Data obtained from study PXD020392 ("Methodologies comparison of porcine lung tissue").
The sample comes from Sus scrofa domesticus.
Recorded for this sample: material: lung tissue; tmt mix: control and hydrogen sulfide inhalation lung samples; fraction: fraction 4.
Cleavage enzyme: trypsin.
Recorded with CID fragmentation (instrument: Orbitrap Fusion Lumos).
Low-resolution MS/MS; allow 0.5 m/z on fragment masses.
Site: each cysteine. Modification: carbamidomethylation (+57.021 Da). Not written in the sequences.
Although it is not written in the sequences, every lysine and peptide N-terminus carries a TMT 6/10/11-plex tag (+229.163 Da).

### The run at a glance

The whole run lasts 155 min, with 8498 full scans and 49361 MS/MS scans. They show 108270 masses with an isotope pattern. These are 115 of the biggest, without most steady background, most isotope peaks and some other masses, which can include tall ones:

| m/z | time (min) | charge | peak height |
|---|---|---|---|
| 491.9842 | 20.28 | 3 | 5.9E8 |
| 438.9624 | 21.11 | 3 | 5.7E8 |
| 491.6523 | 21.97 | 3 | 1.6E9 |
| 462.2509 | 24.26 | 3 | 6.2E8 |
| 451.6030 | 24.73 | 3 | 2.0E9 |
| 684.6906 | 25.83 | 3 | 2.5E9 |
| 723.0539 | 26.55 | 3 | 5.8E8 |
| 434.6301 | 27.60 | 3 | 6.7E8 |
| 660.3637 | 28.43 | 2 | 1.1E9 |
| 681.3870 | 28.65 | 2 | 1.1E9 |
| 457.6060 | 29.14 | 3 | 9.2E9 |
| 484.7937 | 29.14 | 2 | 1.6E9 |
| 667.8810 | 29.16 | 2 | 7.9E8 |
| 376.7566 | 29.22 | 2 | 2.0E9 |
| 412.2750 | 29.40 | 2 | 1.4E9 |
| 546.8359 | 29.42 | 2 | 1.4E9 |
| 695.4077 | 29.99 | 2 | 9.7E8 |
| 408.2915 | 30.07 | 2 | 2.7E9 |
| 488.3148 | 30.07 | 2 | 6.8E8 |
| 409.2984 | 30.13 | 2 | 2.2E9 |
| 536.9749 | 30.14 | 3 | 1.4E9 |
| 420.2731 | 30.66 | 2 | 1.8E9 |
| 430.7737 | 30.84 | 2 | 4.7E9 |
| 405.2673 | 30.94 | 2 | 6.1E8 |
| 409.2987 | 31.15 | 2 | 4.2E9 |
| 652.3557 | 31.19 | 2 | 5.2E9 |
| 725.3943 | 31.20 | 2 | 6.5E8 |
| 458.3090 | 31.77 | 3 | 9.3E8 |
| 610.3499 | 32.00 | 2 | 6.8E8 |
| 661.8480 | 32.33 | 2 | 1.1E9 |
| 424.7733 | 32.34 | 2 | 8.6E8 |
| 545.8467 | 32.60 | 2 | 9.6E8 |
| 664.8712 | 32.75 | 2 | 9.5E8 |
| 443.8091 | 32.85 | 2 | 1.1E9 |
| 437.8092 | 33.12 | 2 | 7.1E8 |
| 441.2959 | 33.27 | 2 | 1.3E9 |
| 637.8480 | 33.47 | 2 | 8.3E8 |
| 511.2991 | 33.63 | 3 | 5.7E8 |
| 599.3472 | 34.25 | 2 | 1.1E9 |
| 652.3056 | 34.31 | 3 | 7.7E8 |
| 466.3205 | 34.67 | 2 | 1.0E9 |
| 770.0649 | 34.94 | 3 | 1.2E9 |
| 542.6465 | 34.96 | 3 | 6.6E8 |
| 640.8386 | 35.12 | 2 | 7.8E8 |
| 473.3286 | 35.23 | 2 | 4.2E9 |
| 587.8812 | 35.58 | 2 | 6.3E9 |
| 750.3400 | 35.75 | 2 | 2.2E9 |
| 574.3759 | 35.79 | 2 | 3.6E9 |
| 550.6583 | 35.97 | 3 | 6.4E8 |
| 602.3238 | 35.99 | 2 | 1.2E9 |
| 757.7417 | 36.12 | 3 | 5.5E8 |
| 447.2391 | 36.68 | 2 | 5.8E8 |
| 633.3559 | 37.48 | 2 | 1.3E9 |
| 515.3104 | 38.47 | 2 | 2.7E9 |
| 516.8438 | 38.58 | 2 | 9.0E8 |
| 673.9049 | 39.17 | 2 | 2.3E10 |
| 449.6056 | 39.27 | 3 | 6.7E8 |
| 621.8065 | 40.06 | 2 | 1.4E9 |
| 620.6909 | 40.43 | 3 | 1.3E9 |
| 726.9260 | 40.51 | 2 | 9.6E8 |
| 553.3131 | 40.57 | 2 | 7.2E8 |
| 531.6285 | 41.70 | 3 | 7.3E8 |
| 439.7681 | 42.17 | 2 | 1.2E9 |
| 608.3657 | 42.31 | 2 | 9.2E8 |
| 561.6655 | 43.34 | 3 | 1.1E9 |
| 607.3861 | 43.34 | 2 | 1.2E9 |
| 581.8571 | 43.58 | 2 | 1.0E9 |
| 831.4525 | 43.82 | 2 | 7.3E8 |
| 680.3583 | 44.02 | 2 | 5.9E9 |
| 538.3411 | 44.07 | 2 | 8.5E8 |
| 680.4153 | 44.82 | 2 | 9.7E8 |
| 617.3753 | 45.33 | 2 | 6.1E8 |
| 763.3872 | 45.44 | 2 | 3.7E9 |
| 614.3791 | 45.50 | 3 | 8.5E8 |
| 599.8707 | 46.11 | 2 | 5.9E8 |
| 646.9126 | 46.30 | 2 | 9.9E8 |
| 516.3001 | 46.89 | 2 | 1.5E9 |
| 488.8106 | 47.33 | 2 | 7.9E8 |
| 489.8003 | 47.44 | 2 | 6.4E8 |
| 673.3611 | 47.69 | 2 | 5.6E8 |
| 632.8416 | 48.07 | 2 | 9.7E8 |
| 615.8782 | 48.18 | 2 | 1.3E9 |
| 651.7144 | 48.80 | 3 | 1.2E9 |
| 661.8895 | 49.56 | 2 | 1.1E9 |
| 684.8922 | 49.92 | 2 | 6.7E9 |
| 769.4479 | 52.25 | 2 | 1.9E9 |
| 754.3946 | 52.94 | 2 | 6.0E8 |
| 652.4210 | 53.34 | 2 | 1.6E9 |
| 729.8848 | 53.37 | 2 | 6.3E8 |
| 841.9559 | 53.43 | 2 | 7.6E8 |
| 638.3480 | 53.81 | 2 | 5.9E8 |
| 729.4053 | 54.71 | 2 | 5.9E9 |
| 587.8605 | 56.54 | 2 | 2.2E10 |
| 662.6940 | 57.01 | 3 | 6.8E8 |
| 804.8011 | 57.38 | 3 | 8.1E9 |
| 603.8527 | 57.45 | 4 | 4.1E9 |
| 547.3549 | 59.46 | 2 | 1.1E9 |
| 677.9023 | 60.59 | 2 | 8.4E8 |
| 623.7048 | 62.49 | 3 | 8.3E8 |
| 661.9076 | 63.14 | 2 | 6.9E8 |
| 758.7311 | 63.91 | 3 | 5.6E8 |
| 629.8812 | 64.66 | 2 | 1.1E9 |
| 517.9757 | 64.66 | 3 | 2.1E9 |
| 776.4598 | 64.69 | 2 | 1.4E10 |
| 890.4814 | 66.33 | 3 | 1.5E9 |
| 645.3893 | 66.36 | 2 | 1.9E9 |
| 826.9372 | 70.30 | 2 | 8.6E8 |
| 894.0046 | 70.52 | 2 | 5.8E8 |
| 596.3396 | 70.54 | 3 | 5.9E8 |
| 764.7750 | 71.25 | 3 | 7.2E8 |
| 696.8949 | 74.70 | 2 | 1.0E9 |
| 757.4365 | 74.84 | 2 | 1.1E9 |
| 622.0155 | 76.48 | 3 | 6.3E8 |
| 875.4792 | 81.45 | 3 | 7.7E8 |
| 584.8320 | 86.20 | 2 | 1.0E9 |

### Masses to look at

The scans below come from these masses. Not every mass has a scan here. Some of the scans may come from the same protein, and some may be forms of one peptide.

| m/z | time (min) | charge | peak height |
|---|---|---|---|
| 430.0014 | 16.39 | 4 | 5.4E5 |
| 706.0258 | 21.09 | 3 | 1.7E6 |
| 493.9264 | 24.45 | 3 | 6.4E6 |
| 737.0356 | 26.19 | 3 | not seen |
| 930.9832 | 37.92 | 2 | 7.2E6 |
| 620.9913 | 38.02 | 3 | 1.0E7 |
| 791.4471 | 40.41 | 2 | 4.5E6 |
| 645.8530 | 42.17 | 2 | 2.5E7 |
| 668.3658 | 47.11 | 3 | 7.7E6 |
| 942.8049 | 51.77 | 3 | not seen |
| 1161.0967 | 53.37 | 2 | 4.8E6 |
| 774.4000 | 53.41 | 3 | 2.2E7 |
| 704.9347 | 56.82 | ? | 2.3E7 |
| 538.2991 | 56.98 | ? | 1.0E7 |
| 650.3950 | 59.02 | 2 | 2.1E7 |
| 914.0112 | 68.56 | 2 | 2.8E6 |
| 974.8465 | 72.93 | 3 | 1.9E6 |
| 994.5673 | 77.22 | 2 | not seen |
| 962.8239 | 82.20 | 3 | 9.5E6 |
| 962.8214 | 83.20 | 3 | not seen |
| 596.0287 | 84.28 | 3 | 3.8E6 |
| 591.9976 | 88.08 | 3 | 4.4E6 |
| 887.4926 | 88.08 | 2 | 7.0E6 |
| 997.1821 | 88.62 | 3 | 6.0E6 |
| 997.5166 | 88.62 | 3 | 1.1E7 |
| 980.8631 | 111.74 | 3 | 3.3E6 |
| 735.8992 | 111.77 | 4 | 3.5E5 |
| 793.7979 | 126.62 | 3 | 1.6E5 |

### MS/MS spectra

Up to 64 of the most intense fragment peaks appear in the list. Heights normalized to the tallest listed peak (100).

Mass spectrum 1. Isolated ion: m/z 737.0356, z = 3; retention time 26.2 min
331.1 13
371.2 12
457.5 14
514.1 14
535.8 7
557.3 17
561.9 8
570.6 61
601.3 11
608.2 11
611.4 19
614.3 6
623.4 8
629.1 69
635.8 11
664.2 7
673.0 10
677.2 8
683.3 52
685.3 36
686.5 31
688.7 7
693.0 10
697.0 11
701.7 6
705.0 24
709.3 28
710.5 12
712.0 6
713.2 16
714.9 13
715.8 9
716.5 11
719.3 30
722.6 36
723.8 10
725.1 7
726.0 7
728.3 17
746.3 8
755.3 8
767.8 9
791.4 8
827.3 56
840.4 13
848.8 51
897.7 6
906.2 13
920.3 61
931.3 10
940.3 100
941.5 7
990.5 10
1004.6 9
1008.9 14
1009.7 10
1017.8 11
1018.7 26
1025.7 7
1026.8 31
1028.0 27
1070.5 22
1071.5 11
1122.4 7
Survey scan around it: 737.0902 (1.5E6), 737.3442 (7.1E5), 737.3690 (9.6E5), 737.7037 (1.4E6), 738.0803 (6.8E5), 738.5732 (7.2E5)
Assigned peaks: 371.2 = y3, 570.6 = y9++, 685.3 = y11++, 827.3 = y14++, 940.3 = y16++, 331.1 = b1, 557.3 = b3, 614.3 = b4, 840.4 = b6, 1070.5 = b8, 535.8 = b8++, 791.4 = b12++, 920.3 = b14++, 611.4 = y5-NH3, 1122.4 = y9-NH3, 457.5 = y11+++ or y7++, 1071.5 = b8 iso1
Sequence: TPEGPETEPEREQEPVR (confident)

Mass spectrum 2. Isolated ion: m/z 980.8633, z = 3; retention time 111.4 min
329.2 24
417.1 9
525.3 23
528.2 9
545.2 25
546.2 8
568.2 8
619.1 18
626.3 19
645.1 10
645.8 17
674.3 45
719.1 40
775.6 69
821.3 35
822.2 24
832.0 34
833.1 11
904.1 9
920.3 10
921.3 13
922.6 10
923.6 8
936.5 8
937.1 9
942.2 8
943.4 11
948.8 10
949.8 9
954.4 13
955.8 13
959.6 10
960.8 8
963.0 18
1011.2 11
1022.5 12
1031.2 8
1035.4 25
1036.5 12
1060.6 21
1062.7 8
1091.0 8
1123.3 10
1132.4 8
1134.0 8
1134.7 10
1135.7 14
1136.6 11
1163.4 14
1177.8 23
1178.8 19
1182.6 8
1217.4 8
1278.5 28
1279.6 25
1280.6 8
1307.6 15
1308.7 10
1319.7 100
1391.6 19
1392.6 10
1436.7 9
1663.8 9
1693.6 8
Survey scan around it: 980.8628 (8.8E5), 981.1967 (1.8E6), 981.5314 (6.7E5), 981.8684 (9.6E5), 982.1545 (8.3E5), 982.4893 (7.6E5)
Assigned peaks: 417.1 = y3, 545.2 = y4, 674.3 = y5, 821.3 = y6, 920.3 = y7, 1035.4 = y8, 1163.4 = y9, 1278.5 = y10, 1391.6 = y11, 329.2 = b1, 525.3 = b3, 626.3 = b4, 1022.5 = b8, 1135.7 = b9, 568.2 = b9++, 1307.6 = b11, 1436.7 = b12, 719.1 = b12++, 775.6 = b13++, 832.0 = b14++, 1011.2 = b17++, 1060.6 = b18++, 1134.0 = b19++, 1319.7 = b22++, 528.2 = y4-NH3, 546.2 = y4 iso1, 822.2 = y6 iso1, 1036.5 = y8 iso1, 1136.6 = b9 iso1, 1279.6 = y10 iso1, 1308.7 = b11 iso1, 1392.6 = y11 iso1
Sequence: VPVTPGELLTAEIIDQDVFEQLER (confident)

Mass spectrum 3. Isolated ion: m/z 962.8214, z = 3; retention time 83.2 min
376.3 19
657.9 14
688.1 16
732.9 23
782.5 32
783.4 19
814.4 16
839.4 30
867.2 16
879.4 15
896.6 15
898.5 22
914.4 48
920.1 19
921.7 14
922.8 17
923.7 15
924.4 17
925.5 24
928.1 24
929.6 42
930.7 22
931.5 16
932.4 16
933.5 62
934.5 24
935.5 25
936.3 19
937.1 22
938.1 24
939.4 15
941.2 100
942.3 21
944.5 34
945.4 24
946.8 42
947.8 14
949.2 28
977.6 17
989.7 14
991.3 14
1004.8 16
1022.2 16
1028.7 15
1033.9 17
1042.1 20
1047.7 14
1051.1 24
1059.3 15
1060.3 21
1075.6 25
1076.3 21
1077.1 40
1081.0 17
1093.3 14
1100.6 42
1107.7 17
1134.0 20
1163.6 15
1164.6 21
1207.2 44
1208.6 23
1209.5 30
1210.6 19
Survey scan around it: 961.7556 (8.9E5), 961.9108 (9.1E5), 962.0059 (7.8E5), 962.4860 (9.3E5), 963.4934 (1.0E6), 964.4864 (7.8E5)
Assigned peaks: 376.3 = y1, 933.5 = y6, 914.4 = y14++, 1208.6 = y19++, 989.7 = b7, 928.1 = b15++, 977.6 = b16++, 1107.7 = b18++, 934.5 = y6 iso1
Sequence: SGPFELEAFYSDPQGVPYPEAK (fairly confident)

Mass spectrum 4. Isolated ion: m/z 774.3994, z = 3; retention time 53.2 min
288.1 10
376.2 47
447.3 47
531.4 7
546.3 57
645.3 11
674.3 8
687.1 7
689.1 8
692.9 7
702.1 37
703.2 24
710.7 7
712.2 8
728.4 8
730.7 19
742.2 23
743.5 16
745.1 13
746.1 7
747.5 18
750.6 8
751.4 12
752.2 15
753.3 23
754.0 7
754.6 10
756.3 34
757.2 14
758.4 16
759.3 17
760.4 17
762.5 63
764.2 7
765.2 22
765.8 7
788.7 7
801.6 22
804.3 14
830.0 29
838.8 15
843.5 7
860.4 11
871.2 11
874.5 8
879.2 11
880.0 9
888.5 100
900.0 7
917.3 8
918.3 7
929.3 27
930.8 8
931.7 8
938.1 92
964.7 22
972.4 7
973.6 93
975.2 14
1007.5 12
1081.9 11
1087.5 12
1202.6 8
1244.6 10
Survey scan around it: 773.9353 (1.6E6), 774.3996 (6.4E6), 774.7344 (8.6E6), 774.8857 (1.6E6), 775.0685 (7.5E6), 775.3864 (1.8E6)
Assigned peaks: 376.2 = y1, 447.3 = y2, 546.3 = y3, 645.3 = y4, 674.3 = y12++, 860.4 = b6, 1087.5 = b8, 1202.6 = b9, 838.8 = b15++, 888.5 = b16++, 938.1 = b17++, 973.6 = b18++, 830.0 = b15-H2O++
Sequence: EEDGSLNLDGGDSTGVVAK (confident)

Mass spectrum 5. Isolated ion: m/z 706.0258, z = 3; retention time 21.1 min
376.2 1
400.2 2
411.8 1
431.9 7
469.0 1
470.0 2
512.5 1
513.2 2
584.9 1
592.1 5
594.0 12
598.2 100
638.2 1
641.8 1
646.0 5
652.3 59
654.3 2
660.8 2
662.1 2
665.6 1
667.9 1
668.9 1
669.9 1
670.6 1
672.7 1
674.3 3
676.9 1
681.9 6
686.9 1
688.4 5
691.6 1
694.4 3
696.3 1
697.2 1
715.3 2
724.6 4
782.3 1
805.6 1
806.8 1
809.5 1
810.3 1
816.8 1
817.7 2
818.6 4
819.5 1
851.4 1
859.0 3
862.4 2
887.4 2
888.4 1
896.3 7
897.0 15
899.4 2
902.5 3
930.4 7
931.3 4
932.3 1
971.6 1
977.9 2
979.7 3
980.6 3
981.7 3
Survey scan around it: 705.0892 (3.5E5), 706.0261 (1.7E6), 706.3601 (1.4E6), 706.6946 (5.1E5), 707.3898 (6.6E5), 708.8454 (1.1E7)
Assigned peaks: none made
Sequence: no reliable match

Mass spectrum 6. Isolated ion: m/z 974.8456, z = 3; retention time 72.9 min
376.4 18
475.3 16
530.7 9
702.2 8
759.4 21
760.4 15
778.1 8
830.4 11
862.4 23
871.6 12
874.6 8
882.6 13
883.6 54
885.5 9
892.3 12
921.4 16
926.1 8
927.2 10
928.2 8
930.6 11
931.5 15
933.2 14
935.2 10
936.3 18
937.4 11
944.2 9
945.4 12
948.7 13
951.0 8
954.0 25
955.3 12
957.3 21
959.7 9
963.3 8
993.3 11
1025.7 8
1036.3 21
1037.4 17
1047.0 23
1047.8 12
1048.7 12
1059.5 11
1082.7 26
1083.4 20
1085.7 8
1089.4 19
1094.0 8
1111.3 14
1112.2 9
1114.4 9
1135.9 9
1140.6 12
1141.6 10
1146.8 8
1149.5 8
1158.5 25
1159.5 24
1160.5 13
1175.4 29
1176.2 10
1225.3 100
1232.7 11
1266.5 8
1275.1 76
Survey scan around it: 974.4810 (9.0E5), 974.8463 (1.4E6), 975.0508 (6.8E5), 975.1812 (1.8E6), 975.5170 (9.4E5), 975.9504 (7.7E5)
Assigned peaks: 376.4 = y1, 475.3 = y2, 759.4 = y5, 830.4 = y6, 1140.6 = y8, 1114.4 = y18++, 1059.5 = b7, 1158.5 = b8, 892.3 = b14++, 1047.0 = b16++, 1082.7 = b17++, 1111.3 = b18++, 1141.6 = y8 iso1
Sequence: HELSAEYVPDPESVFYAGQVVK (confident)

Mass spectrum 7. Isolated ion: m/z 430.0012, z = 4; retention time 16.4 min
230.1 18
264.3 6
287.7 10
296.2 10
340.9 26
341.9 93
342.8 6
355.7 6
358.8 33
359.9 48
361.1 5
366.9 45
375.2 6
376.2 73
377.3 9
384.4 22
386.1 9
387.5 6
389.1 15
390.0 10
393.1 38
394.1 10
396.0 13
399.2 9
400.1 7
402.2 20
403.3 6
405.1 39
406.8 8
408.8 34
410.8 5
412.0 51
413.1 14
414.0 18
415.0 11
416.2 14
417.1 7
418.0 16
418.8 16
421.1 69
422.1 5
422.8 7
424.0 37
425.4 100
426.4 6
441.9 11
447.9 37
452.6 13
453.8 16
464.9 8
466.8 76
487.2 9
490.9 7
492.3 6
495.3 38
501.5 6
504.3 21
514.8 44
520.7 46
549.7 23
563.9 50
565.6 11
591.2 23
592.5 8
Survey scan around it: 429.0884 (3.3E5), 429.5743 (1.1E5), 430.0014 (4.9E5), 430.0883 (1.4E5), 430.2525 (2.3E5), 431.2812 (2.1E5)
Assigned peaks: 376.2 = y1, 504.3 = y2, 591.2 = y3, 393.1 = y5++, 501.5 = y7++, 565.6 = y8++, 358.8 = b2++, 402.2 = b3++, 466.8 = b4++, 495.3 = b5++, 563.9 = b6++, 425.4 = parent-H2O++++, 377.3 = y1 iso1
Sequence: KESEGHSQK (confident)

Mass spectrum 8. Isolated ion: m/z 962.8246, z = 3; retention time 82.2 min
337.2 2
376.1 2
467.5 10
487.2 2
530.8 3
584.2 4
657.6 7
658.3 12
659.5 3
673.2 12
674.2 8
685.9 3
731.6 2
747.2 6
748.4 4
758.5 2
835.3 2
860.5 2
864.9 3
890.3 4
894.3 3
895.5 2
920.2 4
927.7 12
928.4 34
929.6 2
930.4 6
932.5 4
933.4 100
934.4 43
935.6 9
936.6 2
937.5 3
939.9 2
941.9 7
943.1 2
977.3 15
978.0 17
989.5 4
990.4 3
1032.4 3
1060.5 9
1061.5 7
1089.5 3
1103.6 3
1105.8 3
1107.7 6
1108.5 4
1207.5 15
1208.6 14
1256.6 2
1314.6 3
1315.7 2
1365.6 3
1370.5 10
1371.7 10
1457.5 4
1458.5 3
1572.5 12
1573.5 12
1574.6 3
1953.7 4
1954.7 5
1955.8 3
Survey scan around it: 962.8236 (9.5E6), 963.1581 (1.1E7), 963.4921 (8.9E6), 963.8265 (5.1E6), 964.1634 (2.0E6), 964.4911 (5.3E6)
The same precursor as scan 3. Recurring here: that scan's b7, b15++, b16++, y1 and y6.
Assigned peaks: 376.1 = y1, 673.2 = y4, 337.2 = y4++, 933.4 = y6, 467.5 = y6++, 1089.5 = y8, 1314.6 = y10, 658.3 = y10++, 747.2 = b5, 860.5 = b6, 989.5 = b7, 1060.5 = b8, 1207.5 = b9, 1370.5 = b10, 1457.5 = b11, 1572.5 = b12, 835.3 = b13++, 927.7 = b15++, 1953.7 = b16, 977.3 = b16++, 890.3 = b14-H2O++, 934.4 = y6 iso1, 990.4 = b7 iso1, 1061.5 = b8 iso1, 1315.7 = y10 iso1, 1371.7 = b10 iso1, 1458.5 = b11 iso1, 1573.5 = b12 iso1, 1954.7 = b16 iso1
Sequence: SGPFELEAFYSDPQGVPYPEAK (confident)

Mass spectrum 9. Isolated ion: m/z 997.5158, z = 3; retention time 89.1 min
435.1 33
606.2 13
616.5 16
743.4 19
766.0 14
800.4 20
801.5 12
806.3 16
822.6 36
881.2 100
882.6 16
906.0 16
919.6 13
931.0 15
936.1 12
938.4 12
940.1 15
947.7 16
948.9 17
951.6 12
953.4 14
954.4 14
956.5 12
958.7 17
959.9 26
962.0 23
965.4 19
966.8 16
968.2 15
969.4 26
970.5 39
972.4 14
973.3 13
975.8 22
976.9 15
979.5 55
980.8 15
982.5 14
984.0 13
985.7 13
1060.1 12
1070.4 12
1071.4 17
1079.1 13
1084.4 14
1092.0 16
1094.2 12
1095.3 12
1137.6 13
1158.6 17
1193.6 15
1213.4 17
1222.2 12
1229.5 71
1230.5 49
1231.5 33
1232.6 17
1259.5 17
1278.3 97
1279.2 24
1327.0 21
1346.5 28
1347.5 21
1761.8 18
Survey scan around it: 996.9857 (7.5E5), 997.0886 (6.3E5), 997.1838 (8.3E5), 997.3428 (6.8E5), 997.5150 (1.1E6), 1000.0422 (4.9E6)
Assigned peaks: 435.1 = y3, 806.3 = y6, 616.5 = y10++, 1346.5 = y11, 881.2 = y15++, 959.9 = y17++, 743.4 = b5, 800.4 = b6, 1071.4 = b9, 1158.6 = b10, 1229.5 = b11, 766.0 = b14++, 822.6 = b15++, 985.7 = b18++, 1278.3 = b23++, 956.5 = a8, 919.6 = y7 or b17-H2O++, 801.5 = b6 iso1, 1230.5 = b11 iso1, 1347.5 = y11 iso1
Sequence: GLTELGPSSSAPGFLDPNTLEELPYR as its M+1 isotope (fairly confident)

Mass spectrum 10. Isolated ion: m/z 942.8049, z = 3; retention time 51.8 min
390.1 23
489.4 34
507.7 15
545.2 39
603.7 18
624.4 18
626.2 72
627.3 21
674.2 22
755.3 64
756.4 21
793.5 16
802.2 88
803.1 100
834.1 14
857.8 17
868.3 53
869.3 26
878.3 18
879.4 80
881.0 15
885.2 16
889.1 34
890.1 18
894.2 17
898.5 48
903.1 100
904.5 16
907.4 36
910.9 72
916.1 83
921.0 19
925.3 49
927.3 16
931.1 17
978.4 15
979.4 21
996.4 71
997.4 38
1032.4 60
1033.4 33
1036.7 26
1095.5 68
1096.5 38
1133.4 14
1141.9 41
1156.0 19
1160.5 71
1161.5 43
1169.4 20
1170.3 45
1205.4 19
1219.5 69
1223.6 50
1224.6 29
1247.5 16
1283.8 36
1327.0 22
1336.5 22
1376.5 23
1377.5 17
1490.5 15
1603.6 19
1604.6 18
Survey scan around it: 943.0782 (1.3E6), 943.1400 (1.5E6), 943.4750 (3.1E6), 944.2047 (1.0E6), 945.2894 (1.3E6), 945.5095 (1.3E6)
Assigned peaks: 390.1 = y3, 626.2 = y5, 755.3 = y6, 868.3 = y7, 996.4 = y8, 1095.5 = y9, 1223.6 = y10, 1336.5 = y11, 834.1 = y14++, 1141.9 = y19++, 545.2 = b3, 674.2 = b4, 1032.4 = b7, 1160.5 = b8, 1247.5 = b9, 624.4 = b9++, 1376.5 = b10, 1490.5 = b11, 1603.6 = b12, 916.1 = b14++, 1036.7 = b16++, 1169.4 = b18++, 1327.0 = b21++, 978.4 = y8-H2O, 979.4 = y8-NH3, 793.5 = b12-H2O++, 802.2 = b12++ or b5, 857.8 = b13-H2O++ or b13-NH3++, 1219.5 = b19++ or a9, 627.3 = y5 iso1, 756.4 = y6 iso1, 869.3 = y7 iso1, 997.4 = y8 iso1, 1033.4 = b7 iso1, 1096.5 = y9 iso1, 1161.5 = b8 iso1, 1224.6 = y10 iso1, 1377.5 = b10 iso1, 1604.6 = b12 iso1
Sequence: SLDEQTEQSENLQVQLEHVQSR (confident)

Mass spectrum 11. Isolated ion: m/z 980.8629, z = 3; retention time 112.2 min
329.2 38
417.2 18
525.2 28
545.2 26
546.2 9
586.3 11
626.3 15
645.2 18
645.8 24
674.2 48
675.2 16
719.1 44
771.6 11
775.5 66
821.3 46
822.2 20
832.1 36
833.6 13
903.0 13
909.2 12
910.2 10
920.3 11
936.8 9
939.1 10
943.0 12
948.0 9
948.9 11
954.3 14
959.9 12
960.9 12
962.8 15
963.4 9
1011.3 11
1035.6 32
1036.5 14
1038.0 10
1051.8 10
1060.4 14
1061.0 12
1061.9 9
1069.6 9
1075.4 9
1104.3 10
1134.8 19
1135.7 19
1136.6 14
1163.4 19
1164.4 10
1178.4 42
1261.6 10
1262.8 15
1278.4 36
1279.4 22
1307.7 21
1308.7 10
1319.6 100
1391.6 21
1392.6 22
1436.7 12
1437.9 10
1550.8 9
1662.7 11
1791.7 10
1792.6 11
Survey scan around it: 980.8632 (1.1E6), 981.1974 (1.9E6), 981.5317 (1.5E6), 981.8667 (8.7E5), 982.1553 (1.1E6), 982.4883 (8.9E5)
Same precursor as scan 2. The peaks in common include that scan's y4, y5, y6, y7, y8, y9, y10 and y11.
Assigned peaks: 417.2 = y3, 545.2 = y4, 674.2 = y5, 821.3 = y6, 920.3 = y7, 1035.6 = y8, 1163.4 = y9, 1278.4 = y10, 1391.6 = y11, 959.9 = y16++, 329.2 = b1, 525.2 = b3, 626.3 = b4, 1135.7 = b9, 1307.7 = b11, 1436.7 = b12, 719.1 = b12++, 775.5 = b13++, 1662.7 = b14, 832.1 = b14++, 1011.3 = b17++, 1060.4 = b18++, 1262.8 = b21++, 1319.6 = b22++, 546.2 = y4 iso1, 675.2 = y5 iso1, 822.2 = y6 iso1, 1036.5 = y8 iso1, 1136.6 = b9 iso1, 1164.4 = y9 iso1, 1279.4 = y10 iso1, 1308.7 = b11 iso1, 1392.6 = y11 iso1
Sequence: VPVTPGELLTAEIIDQDVFEQLER (confident)

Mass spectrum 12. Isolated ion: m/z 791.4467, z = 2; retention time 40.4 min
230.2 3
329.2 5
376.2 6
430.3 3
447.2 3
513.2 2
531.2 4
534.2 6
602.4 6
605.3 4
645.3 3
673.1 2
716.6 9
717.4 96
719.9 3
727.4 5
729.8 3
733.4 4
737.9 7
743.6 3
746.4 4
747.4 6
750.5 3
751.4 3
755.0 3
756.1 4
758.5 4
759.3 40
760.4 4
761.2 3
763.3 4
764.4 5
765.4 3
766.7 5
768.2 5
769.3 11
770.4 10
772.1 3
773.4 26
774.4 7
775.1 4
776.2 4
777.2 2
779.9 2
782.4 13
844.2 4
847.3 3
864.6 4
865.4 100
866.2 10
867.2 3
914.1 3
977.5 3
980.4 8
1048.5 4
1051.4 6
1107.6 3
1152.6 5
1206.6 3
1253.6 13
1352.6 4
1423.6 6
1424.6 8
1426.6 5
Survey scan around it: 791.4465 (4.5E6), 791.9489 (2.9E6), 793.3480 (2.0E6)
Assigned peaks: 376.2 = y1, 447.2 = y2, 534.2 = y3, 605.3 = y4, 865.4 = y6, 980.4 = y7, 1051.4 = y8, 1152.6 = y9, 1253.6 = y10, 329.2 = b1, 531.2 = b3, 602.4 = b4, 717.4 = b5, 977.5 = b7, 1048.5 = b8, 1206.6 = b10, 750.5 = y5-H2O, 847.3 = y6-H2O, 513.2 = b3-H2O, 782.4 = parent-H2O++, 866.2 = y6 iso1
Sequence: VTTADPYASAK (confident)

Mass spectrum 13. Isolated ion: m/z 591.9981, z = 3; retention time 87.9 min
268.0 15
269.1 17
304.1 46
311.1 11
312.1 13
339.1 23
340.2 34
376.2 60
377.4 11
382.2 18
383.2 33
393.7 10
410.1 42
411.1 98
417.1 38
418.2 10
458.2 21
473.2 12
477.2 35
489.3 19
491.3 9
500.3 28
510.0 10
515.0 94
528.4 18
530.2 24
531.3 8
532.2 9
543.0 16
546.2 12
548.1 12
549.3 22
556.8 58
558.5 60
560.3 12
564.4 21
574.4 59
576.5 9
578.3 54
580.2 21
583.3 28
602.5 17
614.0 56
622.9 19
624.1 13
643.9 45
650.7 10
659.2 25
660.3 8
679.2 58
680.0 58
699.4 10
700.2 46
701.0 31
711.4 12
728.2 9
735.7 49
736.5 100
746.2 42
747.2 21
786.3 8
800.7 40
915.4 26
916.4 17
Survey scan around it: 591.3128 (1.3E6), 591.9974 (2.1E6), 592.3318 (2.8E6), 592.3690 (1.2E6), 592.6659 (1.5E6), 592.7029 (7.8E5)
Assigned peaks: 304.1 = y2, 417.1 = y3, 530.2 = y4, 746.2 = y6, 786.3 = b5, 915.4 = b6, 458.2 = b6++, 515.0 = b7++, 558.5 = b8++, 622.9 = b9++, 679.2 = b10++, 735.7 = b11++, 800.7 = b12++, 659.2 = y5 or y11++, 418.2 = y3 iso1, 531.3 = y4 iso1, 747.2 = y6 iso1, 916.4 = b6 iso1
Sequence: QVSLEEISELLER (fairly confident)

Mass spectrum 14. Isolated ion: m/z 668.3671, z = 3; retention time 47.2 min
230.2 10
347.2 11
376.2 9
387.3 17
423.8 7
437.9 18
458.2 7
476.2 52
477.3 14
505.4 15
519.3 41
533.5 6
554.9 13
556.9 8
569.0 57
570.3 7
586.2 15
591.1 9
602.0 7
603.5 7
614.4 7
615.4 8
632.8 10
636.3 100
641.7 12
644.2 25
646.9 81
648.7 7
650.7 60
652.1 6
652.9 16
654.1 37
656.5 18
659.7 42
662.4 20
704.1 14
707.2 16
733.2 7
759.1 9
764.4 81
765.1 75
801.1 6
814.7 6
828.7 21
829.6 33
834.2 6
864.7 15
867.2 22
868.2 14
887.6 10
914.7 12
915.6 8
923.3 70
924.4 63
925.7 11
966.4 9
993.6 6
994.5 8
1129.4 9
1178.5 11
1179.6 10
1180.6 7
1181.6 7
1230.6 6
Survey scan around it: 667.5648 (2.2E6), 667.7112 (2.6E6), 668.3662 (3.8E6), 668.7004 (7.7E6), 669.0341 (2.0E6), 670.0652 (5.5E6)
Assigned peaks: 347.2 = y3, 476.2 = y4, 591.1 = y5, 704.1 = y6, 867.2 = y7, 966.4 = y8, 1129.4 = y9, 1230.6 = y10, 644.2 = b2, 387.3 = b3++, 437.9 = b4++, 519.3 = b5++, 569.0 = b6++, 650.7 = b7++, 707.2 = b8++, 764.4 = b9++, 828.7 = b10++, 864.7 = b11++, 914.7 = b12++, 458.2 = y4-H2O, 641.7 = b7-NH3++ or b7-H2O++, 662.4 = parent-H2O+++, 477.3 = y4 iso1, 868.2 = y7 iso1
Sequence: KGETYVYIDEATR (confident)

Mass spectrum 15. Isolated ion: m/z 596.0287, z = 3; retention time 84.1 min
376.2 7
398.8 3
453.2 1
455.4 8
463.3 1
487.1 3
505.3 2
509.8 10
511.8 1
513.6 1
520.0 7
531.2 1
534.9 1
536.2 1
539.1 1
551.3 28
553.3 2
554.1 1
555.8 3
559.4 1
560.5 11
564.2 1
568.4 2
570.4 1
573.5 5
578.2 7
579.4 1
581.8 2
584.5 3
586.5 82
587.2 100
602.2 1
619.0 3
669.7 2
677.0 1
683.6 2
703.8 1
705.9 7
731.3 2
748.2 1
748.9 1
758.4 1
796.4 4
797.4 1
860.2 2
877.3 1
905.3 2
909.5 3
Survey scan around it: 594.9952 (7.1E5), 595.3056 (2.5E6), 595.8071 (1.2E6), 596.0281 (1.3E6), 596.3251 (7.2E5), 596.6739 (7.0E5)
Assigned peaks: 376.2 = y1, 796.4 = b5, 398.8 = b5++, 909.5 = b6, 455.4 = b6++, 520.0 = b7++, 584.5 = b8++, 705.9 = b10++, 731.3 = y4-NH3, 797.4 = b5 iso1
Sequence: VILQIIEENEK (fairly confident)

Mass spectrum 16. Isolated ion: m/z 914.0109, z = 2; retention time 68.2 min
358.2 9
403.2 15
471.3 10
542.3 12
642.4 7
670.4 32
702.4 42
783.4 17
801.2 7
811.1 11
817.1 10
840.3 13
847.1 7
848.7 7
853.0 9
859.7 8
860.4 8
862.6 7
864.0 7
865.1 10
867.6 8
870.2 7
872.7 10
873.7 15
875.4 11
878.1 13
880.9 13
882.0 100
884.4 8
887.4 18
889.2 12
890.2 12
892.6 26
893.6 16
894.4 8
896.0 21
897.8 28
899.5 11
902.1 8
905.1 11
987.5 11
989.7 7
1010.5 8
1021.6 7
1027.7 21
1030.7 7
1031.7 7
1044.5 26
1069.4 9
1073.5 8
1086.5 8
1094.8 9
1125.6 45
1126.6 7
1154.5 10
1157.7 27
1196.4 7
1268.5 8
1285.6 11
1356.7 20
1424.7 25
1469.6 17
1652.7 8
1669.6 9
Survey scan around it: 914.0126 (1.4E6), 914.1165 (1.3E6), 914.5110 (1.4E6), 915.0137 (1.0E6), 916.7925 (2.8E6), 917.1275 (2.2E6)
Assigned peaks: 403.2 = y3, 702.4 = y6, 987.5 = y9, 1044.5 = y10, 1157.7 = y11, 1285.6 = y12, 1356.7 = y13, 1469.6 = y14, 358.2 = b1, 471.3 = b2, 542.3 = b3, 670.4 = b4, 783.4 = b5, 1010.5 = b8, 1125.6 = b9, 1424.7 = b12, 642.4 = a4, 905.1 = parent-H2O++, 1126.6 = b9 iso1
Sequence: QLAQLGGLDAIDVER (confident)

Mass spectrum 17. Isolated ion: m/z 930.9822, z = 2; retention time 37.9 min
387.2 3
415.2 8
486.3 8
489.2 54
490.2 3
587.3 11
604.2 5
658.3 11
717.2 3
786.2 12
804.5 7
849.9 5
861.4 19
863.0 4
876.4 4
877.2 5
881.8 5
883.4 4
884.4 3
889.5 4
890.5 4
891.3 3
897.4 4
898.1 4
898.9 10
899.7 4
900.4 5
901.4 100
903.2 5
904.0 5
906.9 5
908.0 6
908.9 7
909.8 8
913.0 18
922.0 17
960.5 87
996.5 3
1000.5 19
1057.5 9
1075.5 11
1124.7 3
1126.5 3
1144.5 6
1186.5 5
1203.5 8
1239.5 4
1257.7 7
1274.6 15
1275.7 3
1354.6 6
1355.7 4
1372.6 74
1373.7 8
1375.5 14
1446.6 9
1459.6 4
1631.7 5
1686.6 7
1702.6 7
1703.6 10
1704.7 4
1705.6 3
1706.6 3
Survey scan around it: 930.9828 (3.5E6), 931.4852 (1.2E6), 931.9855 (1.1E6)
Assigned peaks: 489.2 = y4, 604.2 = y5, 717.2 = y6, 804.5 = y7, 861.4 = y8, 960.5 = y9, 1075.5 = y10, 1203.5 = y11, 1274.6 = y12, 1375.5 = y13, 1446.6 = y14, 415.2 = b2, 486.3 = b3, 587.3 = b4, 658.3 = b5, 786.2 = b6, 901.4 = b7, 1000.5 = b8, 1057.5 = b9, 1144.5 = b10, 1257.7 = b11, 1372.6 = b12, 1459.6 = b13, 1186.5 = y11-NH3, 883.4 = b7-H2O, 1126.5 = b10-H2O, 1239.5 = b11-H2O, 1354.6 = b12-H2O, 387.2 = a2, 922.0 = parent-H2O++, 490.2 = y4 iso1, 1275.7 = y12 iso1, 1373.7 = b12 iso1
Sequence: GQATAQDVGSLDSVQR (confident)

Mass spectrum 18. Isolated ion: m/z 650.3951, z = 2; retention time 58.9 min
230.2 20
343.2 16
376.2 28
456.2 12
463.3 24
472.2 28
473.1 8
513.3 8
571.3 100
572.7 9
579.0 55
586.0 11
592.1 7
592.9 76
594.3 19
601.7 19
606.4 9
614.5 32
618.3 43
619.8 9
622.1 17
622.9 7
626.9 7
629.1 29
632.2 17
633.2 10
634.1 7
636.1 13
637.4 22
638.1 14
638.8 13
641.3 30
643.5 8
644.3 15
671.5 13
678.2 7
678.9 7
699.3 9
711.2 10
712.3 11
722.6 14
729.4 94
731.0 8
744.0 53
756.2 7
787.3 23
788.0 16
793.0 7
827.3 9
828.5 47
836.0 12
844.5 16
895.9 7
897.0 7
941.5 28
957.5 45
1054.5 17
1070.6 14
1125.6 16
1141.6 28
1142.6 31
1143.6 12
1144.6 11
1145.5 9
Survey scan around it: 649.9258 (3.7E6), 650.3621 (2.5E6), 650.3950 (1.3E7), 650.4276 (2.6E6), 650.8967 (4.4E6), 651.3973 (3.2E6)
Assigned peaks: 472.2 = y4, 729.4 = y6, 844.5 = y7, 957.5 = y8, 343.2 = b1, 456.2 = b2, 571.3 = b3, 699.3 = b4, 828.5 = b5, 941.5 = b6, 1054.5 = b7, 1125.6 = b8, 641.3 = parent-H2O++, 473.1 = y4 iso1
Sequence: IIDQELLAR (confident)

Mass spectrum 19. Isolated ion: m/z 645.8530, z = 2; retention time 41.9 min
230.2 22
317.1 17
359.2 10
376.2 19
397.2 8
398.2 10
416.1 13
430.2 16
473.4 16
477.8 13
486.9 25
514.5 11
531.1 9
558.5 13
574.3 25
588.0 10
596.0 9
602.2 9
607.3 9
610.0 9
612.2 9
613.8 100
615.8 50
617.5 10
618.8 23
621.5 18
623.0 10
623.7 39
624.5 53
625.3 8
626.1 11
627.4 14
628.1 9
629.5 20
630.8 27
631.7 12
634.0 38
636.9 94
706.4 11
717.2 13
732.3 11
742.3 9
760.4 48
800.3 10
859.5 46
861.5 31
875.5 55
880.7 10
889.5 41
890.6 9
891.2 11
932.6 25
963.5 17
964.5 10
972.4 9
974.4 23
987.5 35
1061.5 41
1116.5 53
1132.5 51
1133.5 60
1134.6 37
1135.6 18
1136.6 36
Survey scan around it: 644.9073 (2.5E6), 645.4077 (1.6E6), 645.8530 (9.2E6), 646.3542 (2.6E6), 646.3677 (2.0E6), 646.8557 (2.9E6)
Assigned peaks: 531.1 = y4, 717.2 = y5, 359.2 = y5++, 875.5 = y7, 974.4 = y8, 317.1 = b1, 473.4 = b3, 574.3 = b4, 760.4 = b5, 859.5 = b6, 987.5 = b7, 1116.5 = b8, 398.2 = b2-H2O, 742.3 = b5-H2O, 636.9 = parent-H2O++
Sequence: SVGTWVQER (confident)

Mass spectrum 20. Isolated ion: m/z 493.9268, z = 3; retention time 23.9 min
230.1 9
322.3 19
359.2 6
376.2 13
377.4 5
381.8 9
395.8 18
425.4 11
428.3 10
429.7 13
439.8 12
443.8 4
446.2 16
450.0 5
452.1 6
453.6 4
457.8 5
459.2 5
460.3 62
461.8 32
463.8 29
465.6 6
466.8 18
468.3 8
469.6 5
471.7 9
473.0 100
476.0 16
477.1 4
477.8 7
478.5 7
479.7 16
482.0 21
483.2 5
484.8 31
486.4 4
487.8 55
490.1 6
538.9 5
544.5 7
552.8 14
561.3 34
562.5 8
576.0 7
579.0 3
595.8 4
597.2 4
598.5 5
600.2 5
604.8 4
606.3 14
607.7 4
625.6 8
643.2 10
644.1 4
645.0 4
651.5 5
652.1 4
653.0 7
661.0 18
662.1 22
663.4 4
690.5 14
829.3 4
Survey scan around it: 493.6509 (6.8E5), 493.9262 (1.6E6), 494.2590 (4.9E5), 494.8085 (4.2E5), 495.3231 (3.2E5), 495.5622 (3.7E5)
Assigned peaks: 376.2 = y1, 690.5 = y4, 643.2 = b3, 322.3 = b3++, 395.8 = b4++, 460.3 = b5++, 552.8 = b7++, 468.3 = a2, 561.3 = y3 or y7++, 487.8 = parent-H2O+++, 644.1 = b3 iso1
Sequence: EHM[Oxidation]FEANK (confident)

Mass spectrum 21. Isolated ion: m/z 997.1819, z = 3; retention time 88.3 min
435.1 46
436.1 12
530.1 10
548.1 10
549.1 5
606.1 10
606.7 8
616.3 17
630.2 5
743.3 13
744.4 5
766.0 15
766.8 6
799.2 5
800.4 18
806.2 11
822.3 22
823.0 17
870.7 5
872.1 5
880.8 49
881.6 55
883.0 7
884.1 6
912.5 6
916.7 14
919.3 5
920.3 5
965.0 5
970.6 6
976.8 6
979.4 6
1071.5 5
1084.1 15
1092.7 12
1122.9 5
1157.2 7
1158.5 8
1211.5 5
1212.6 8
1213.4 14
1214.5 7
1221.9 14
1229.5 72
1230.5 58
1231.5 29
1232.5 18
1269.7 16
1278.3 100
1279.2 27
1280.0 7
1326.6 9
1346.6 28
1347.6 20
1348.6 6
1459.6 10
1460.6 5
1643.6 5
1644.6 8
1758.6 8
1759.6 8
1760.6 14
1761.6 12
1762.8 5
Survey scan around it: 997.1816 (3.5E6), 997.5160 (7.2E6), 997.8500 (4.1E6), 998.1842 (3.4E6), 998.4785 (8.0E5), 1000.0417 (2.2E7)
Assigned peaks: 435.1 = y3, 548.1 = y4, 806.2 = y6, 1231.5 = y10, 616.3 = y10++, 1346.6 = y11, 1459.6 = y12, 880.8 = y15++, 916.7 = y16++, 630.2 = b4, 743.3 = b5, 800.4 = b6, 1071.5 = b9, 1158.5 = b10, 1229.5 = b11, 766.0 = b14++, 1643.6 = b15, 822.3 = b15++, 1092.7 = b20++, 1157.2 = b21++, 1221.9 = b22++, 1278.3 = b23++, 1211.5 = b11-H2O, 1212.6 = b22-H2O++, 1326.6 = b12 or b24++, 436.1 = y3 iso1, 549.1 = y4 iso1, 744.4 = b5 iso1, 1230.5 = b11 iso1, 1232.5 = y10 iso1, 1347.6 = y11 iso1, 1460.6 = y12 iso1
Sequence: GLTELGPSSSAPGFLDPNTLEELPYR (confident)

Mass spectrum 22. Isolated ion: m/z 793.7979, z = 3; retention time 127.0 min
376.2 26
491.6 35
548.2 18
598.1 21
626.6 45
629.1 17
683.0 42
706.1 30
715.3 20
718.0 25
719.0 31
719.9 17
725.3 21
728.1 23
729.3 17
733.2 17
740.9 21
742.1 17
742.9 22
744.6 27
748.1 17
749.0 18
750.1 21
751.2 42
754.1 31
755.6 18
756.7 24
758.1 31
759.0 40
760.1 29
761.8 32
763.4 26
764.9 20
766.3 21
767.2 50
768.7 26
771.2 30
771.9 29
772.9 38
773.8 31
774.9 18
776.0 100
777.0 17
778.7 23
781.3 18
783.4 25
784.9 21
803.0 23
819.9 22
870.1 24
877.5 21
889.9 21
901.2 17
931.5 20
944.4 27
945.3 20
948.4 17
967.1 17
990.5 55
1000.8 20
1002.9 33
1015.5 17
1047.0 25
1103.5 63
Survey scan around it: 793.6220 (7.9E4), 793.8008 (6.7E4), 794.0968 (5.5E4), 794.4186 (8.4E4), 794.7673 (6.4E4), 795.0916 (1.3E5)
Assigned peaks: 758.1 = y6, 944.4 = y8, 1015.5 = y9, 598.1 = b11++, 626.6 = b12++, 683.0 = b13++, 776.0 = b15++, 990.5 = b19++, 1103.5 = b21++, 767.2 = b15-H2O++, 945.3 = y8 iso1
Sequence: QAGVLAAAALVGLADAEEVLLR (tentative)

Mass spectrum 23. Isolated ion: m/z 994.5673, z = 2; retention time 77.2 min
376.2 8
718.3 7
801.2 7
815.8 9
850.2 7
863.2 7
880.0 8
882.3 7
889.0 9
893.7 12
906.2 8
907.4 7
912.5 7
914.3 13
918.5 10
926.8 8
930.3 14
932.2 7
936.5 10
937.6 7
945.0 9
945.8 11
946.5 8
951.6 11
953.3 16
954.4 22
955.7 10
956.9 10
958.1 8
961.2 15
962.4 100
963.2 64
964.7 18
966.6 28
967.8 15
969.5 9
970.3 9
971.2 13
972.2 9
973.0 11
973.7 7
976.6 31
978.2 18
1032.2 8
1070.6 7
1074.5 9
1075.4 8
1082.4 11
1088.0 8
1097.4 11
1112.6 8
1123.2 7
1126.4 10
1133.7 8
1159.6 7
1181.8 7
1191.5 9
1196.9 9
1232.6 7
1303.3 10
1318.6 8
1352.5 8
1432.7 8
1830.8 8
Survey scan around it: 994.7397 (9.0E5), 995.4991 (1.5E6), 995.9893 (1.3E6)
Assigned peaks: 376.2 = y1, 718.3 = y4, 1074.5 = y7, 1318.6 = y9, 1432.7 = y10, 801.2 = b5, 914.3 = b6
Sequence: NIVNMLINENEVK (fairly confident)

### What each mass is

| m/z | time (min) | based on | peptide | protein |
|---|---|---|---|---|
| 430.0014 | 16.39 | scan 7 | KESEGHSQK | PDCD11 |
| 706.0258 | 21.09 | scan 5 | unassigned | - |
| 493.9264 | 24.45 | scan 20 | EHM[Oxidation]FEANK | KANK2 |
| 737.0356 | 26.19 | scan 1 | TPEGPETEPEREQEPVR | Coiled-coil domain-containing protein 102A (A0A480NEX3) |
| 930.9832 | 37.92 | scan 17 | GQATAQDVGSLDSVQR | Epiplakin (A0A8D0TSC2) |
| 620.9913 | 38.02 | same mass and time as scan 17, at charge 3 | GQATAQDVGSLDSVQR | Epiplakin (A0A8D0TSC2) |
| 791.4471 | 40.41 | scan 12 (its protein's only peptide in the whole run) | VTTADPYASAK | MRPL19 (rests on one peptide) |
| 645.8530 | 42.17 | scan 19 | SVGTWVQER | KANK2 |
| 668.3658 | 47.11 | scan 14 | KGETYVYIDEATR | Epiplakin (A0A8D0TSC2) |
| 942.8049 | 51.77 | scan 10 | SLDEQTEQSENLQVQLEHVQSR | Coiled-coil domain-containing protein 102A (A0A480NEX3) |
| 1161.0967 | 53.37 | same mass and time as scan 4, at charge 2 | EEDGSLNLDGGDSTGVVAK | TRIM28 |
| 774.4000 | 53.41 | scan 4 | EEDGSLNLDGGDSTGVVAK | TRIM28 |
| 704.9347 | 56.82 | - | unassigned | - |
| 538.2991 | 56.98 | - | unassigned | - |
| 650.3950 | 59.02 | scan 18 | IIDQELLAR | Epiplakin (A0A8D0TSC2) |
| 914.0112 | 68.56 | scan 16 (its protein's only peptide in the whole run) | QLAQLGGLDAIDVER | ADPRH (rests on one peptide) |
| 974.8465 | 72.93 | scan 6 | HELSAEYVPDPESVFYAGQVVK | PDCD11 |
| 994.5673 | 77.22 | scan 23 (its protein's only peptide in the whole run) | NIVNMLINENEVK | Disheveled-associated activator of morphogenesis 2 (A0A8D0XL11) (rests on one peptide) |
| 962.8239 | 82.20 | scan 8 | SGPFELEAFYSDPQGVPYPEAK | HSPH1 |
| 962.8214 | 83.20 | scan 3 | SGPFELEAFYSDPQGVPYPEAK | HSPH1 |
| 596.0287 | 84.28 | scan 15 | VILQIIEENEK | Epiplakin (A0A8D0TSC2) |
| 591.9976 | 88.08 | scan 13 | QVSLEEISELLER | Epiplakin (A0A8D0TSC2) |
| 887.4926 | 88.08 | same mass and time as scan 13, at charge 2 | QVSLEEISELLER | Epiplakin (A0A8D0TSC2) |
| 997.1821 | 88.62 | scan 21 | GLTELGPSSSAPGFLDPNTLEELPYR | Epiplakin (A0A8D0TSC2) |
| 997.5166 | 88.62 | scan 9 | GLTELGPSSSAPGFLDPNTLEELPYR as its M+1 isotope | Epiplakin (A0A8D0TSC2) |
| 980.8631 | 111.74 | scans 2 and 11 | VPVTPGELLTAEIIDQDVFEQLER | Epiplakin (A0A8D0TSC2) |
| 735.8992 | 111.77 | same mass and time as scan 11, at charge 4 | VPVTPGELLTAEIIDQDVFEQLER | Epiplakin (A0A8D0TSC2) |
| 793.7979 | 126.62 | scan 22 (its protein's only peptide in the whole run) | QAGVLAAAALVGLADAEEVLLR (uncertain) | THA1, if the peptide is right (rests on one peptide) |

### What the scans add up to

- Scans 1 and 10: 2 peptides of Coiled-coil domain-containing protein 102A (A0A480NEX3). These scans cover residues 170-186 and 489-510 of its 605 residues.
- Scans 2, 9, 11, 13, 14, 15, 17, 18 and 21: 7 peptides of Epiplakin (A0A8D0TSC2). These scans cover residues 194-219, 573-612, 866-878, 905-913, 1767-1779 and 2162-2172 of its 3436 residues.
- Scans 6 and 7: 2 peptides of Protein RRP5 homolog (PDCD11, A0A8D1XGP3). These scans cover residues 572-593 and 618-626 of its 1875 residues.
- Scans 19 and 20: 2 peptides of KN motif and ankyrin repeat domain-containing protein 2 (KANK2, A0A4X1VJ09). These scans cover residues 266-274 and 449-456 of its 948 residues.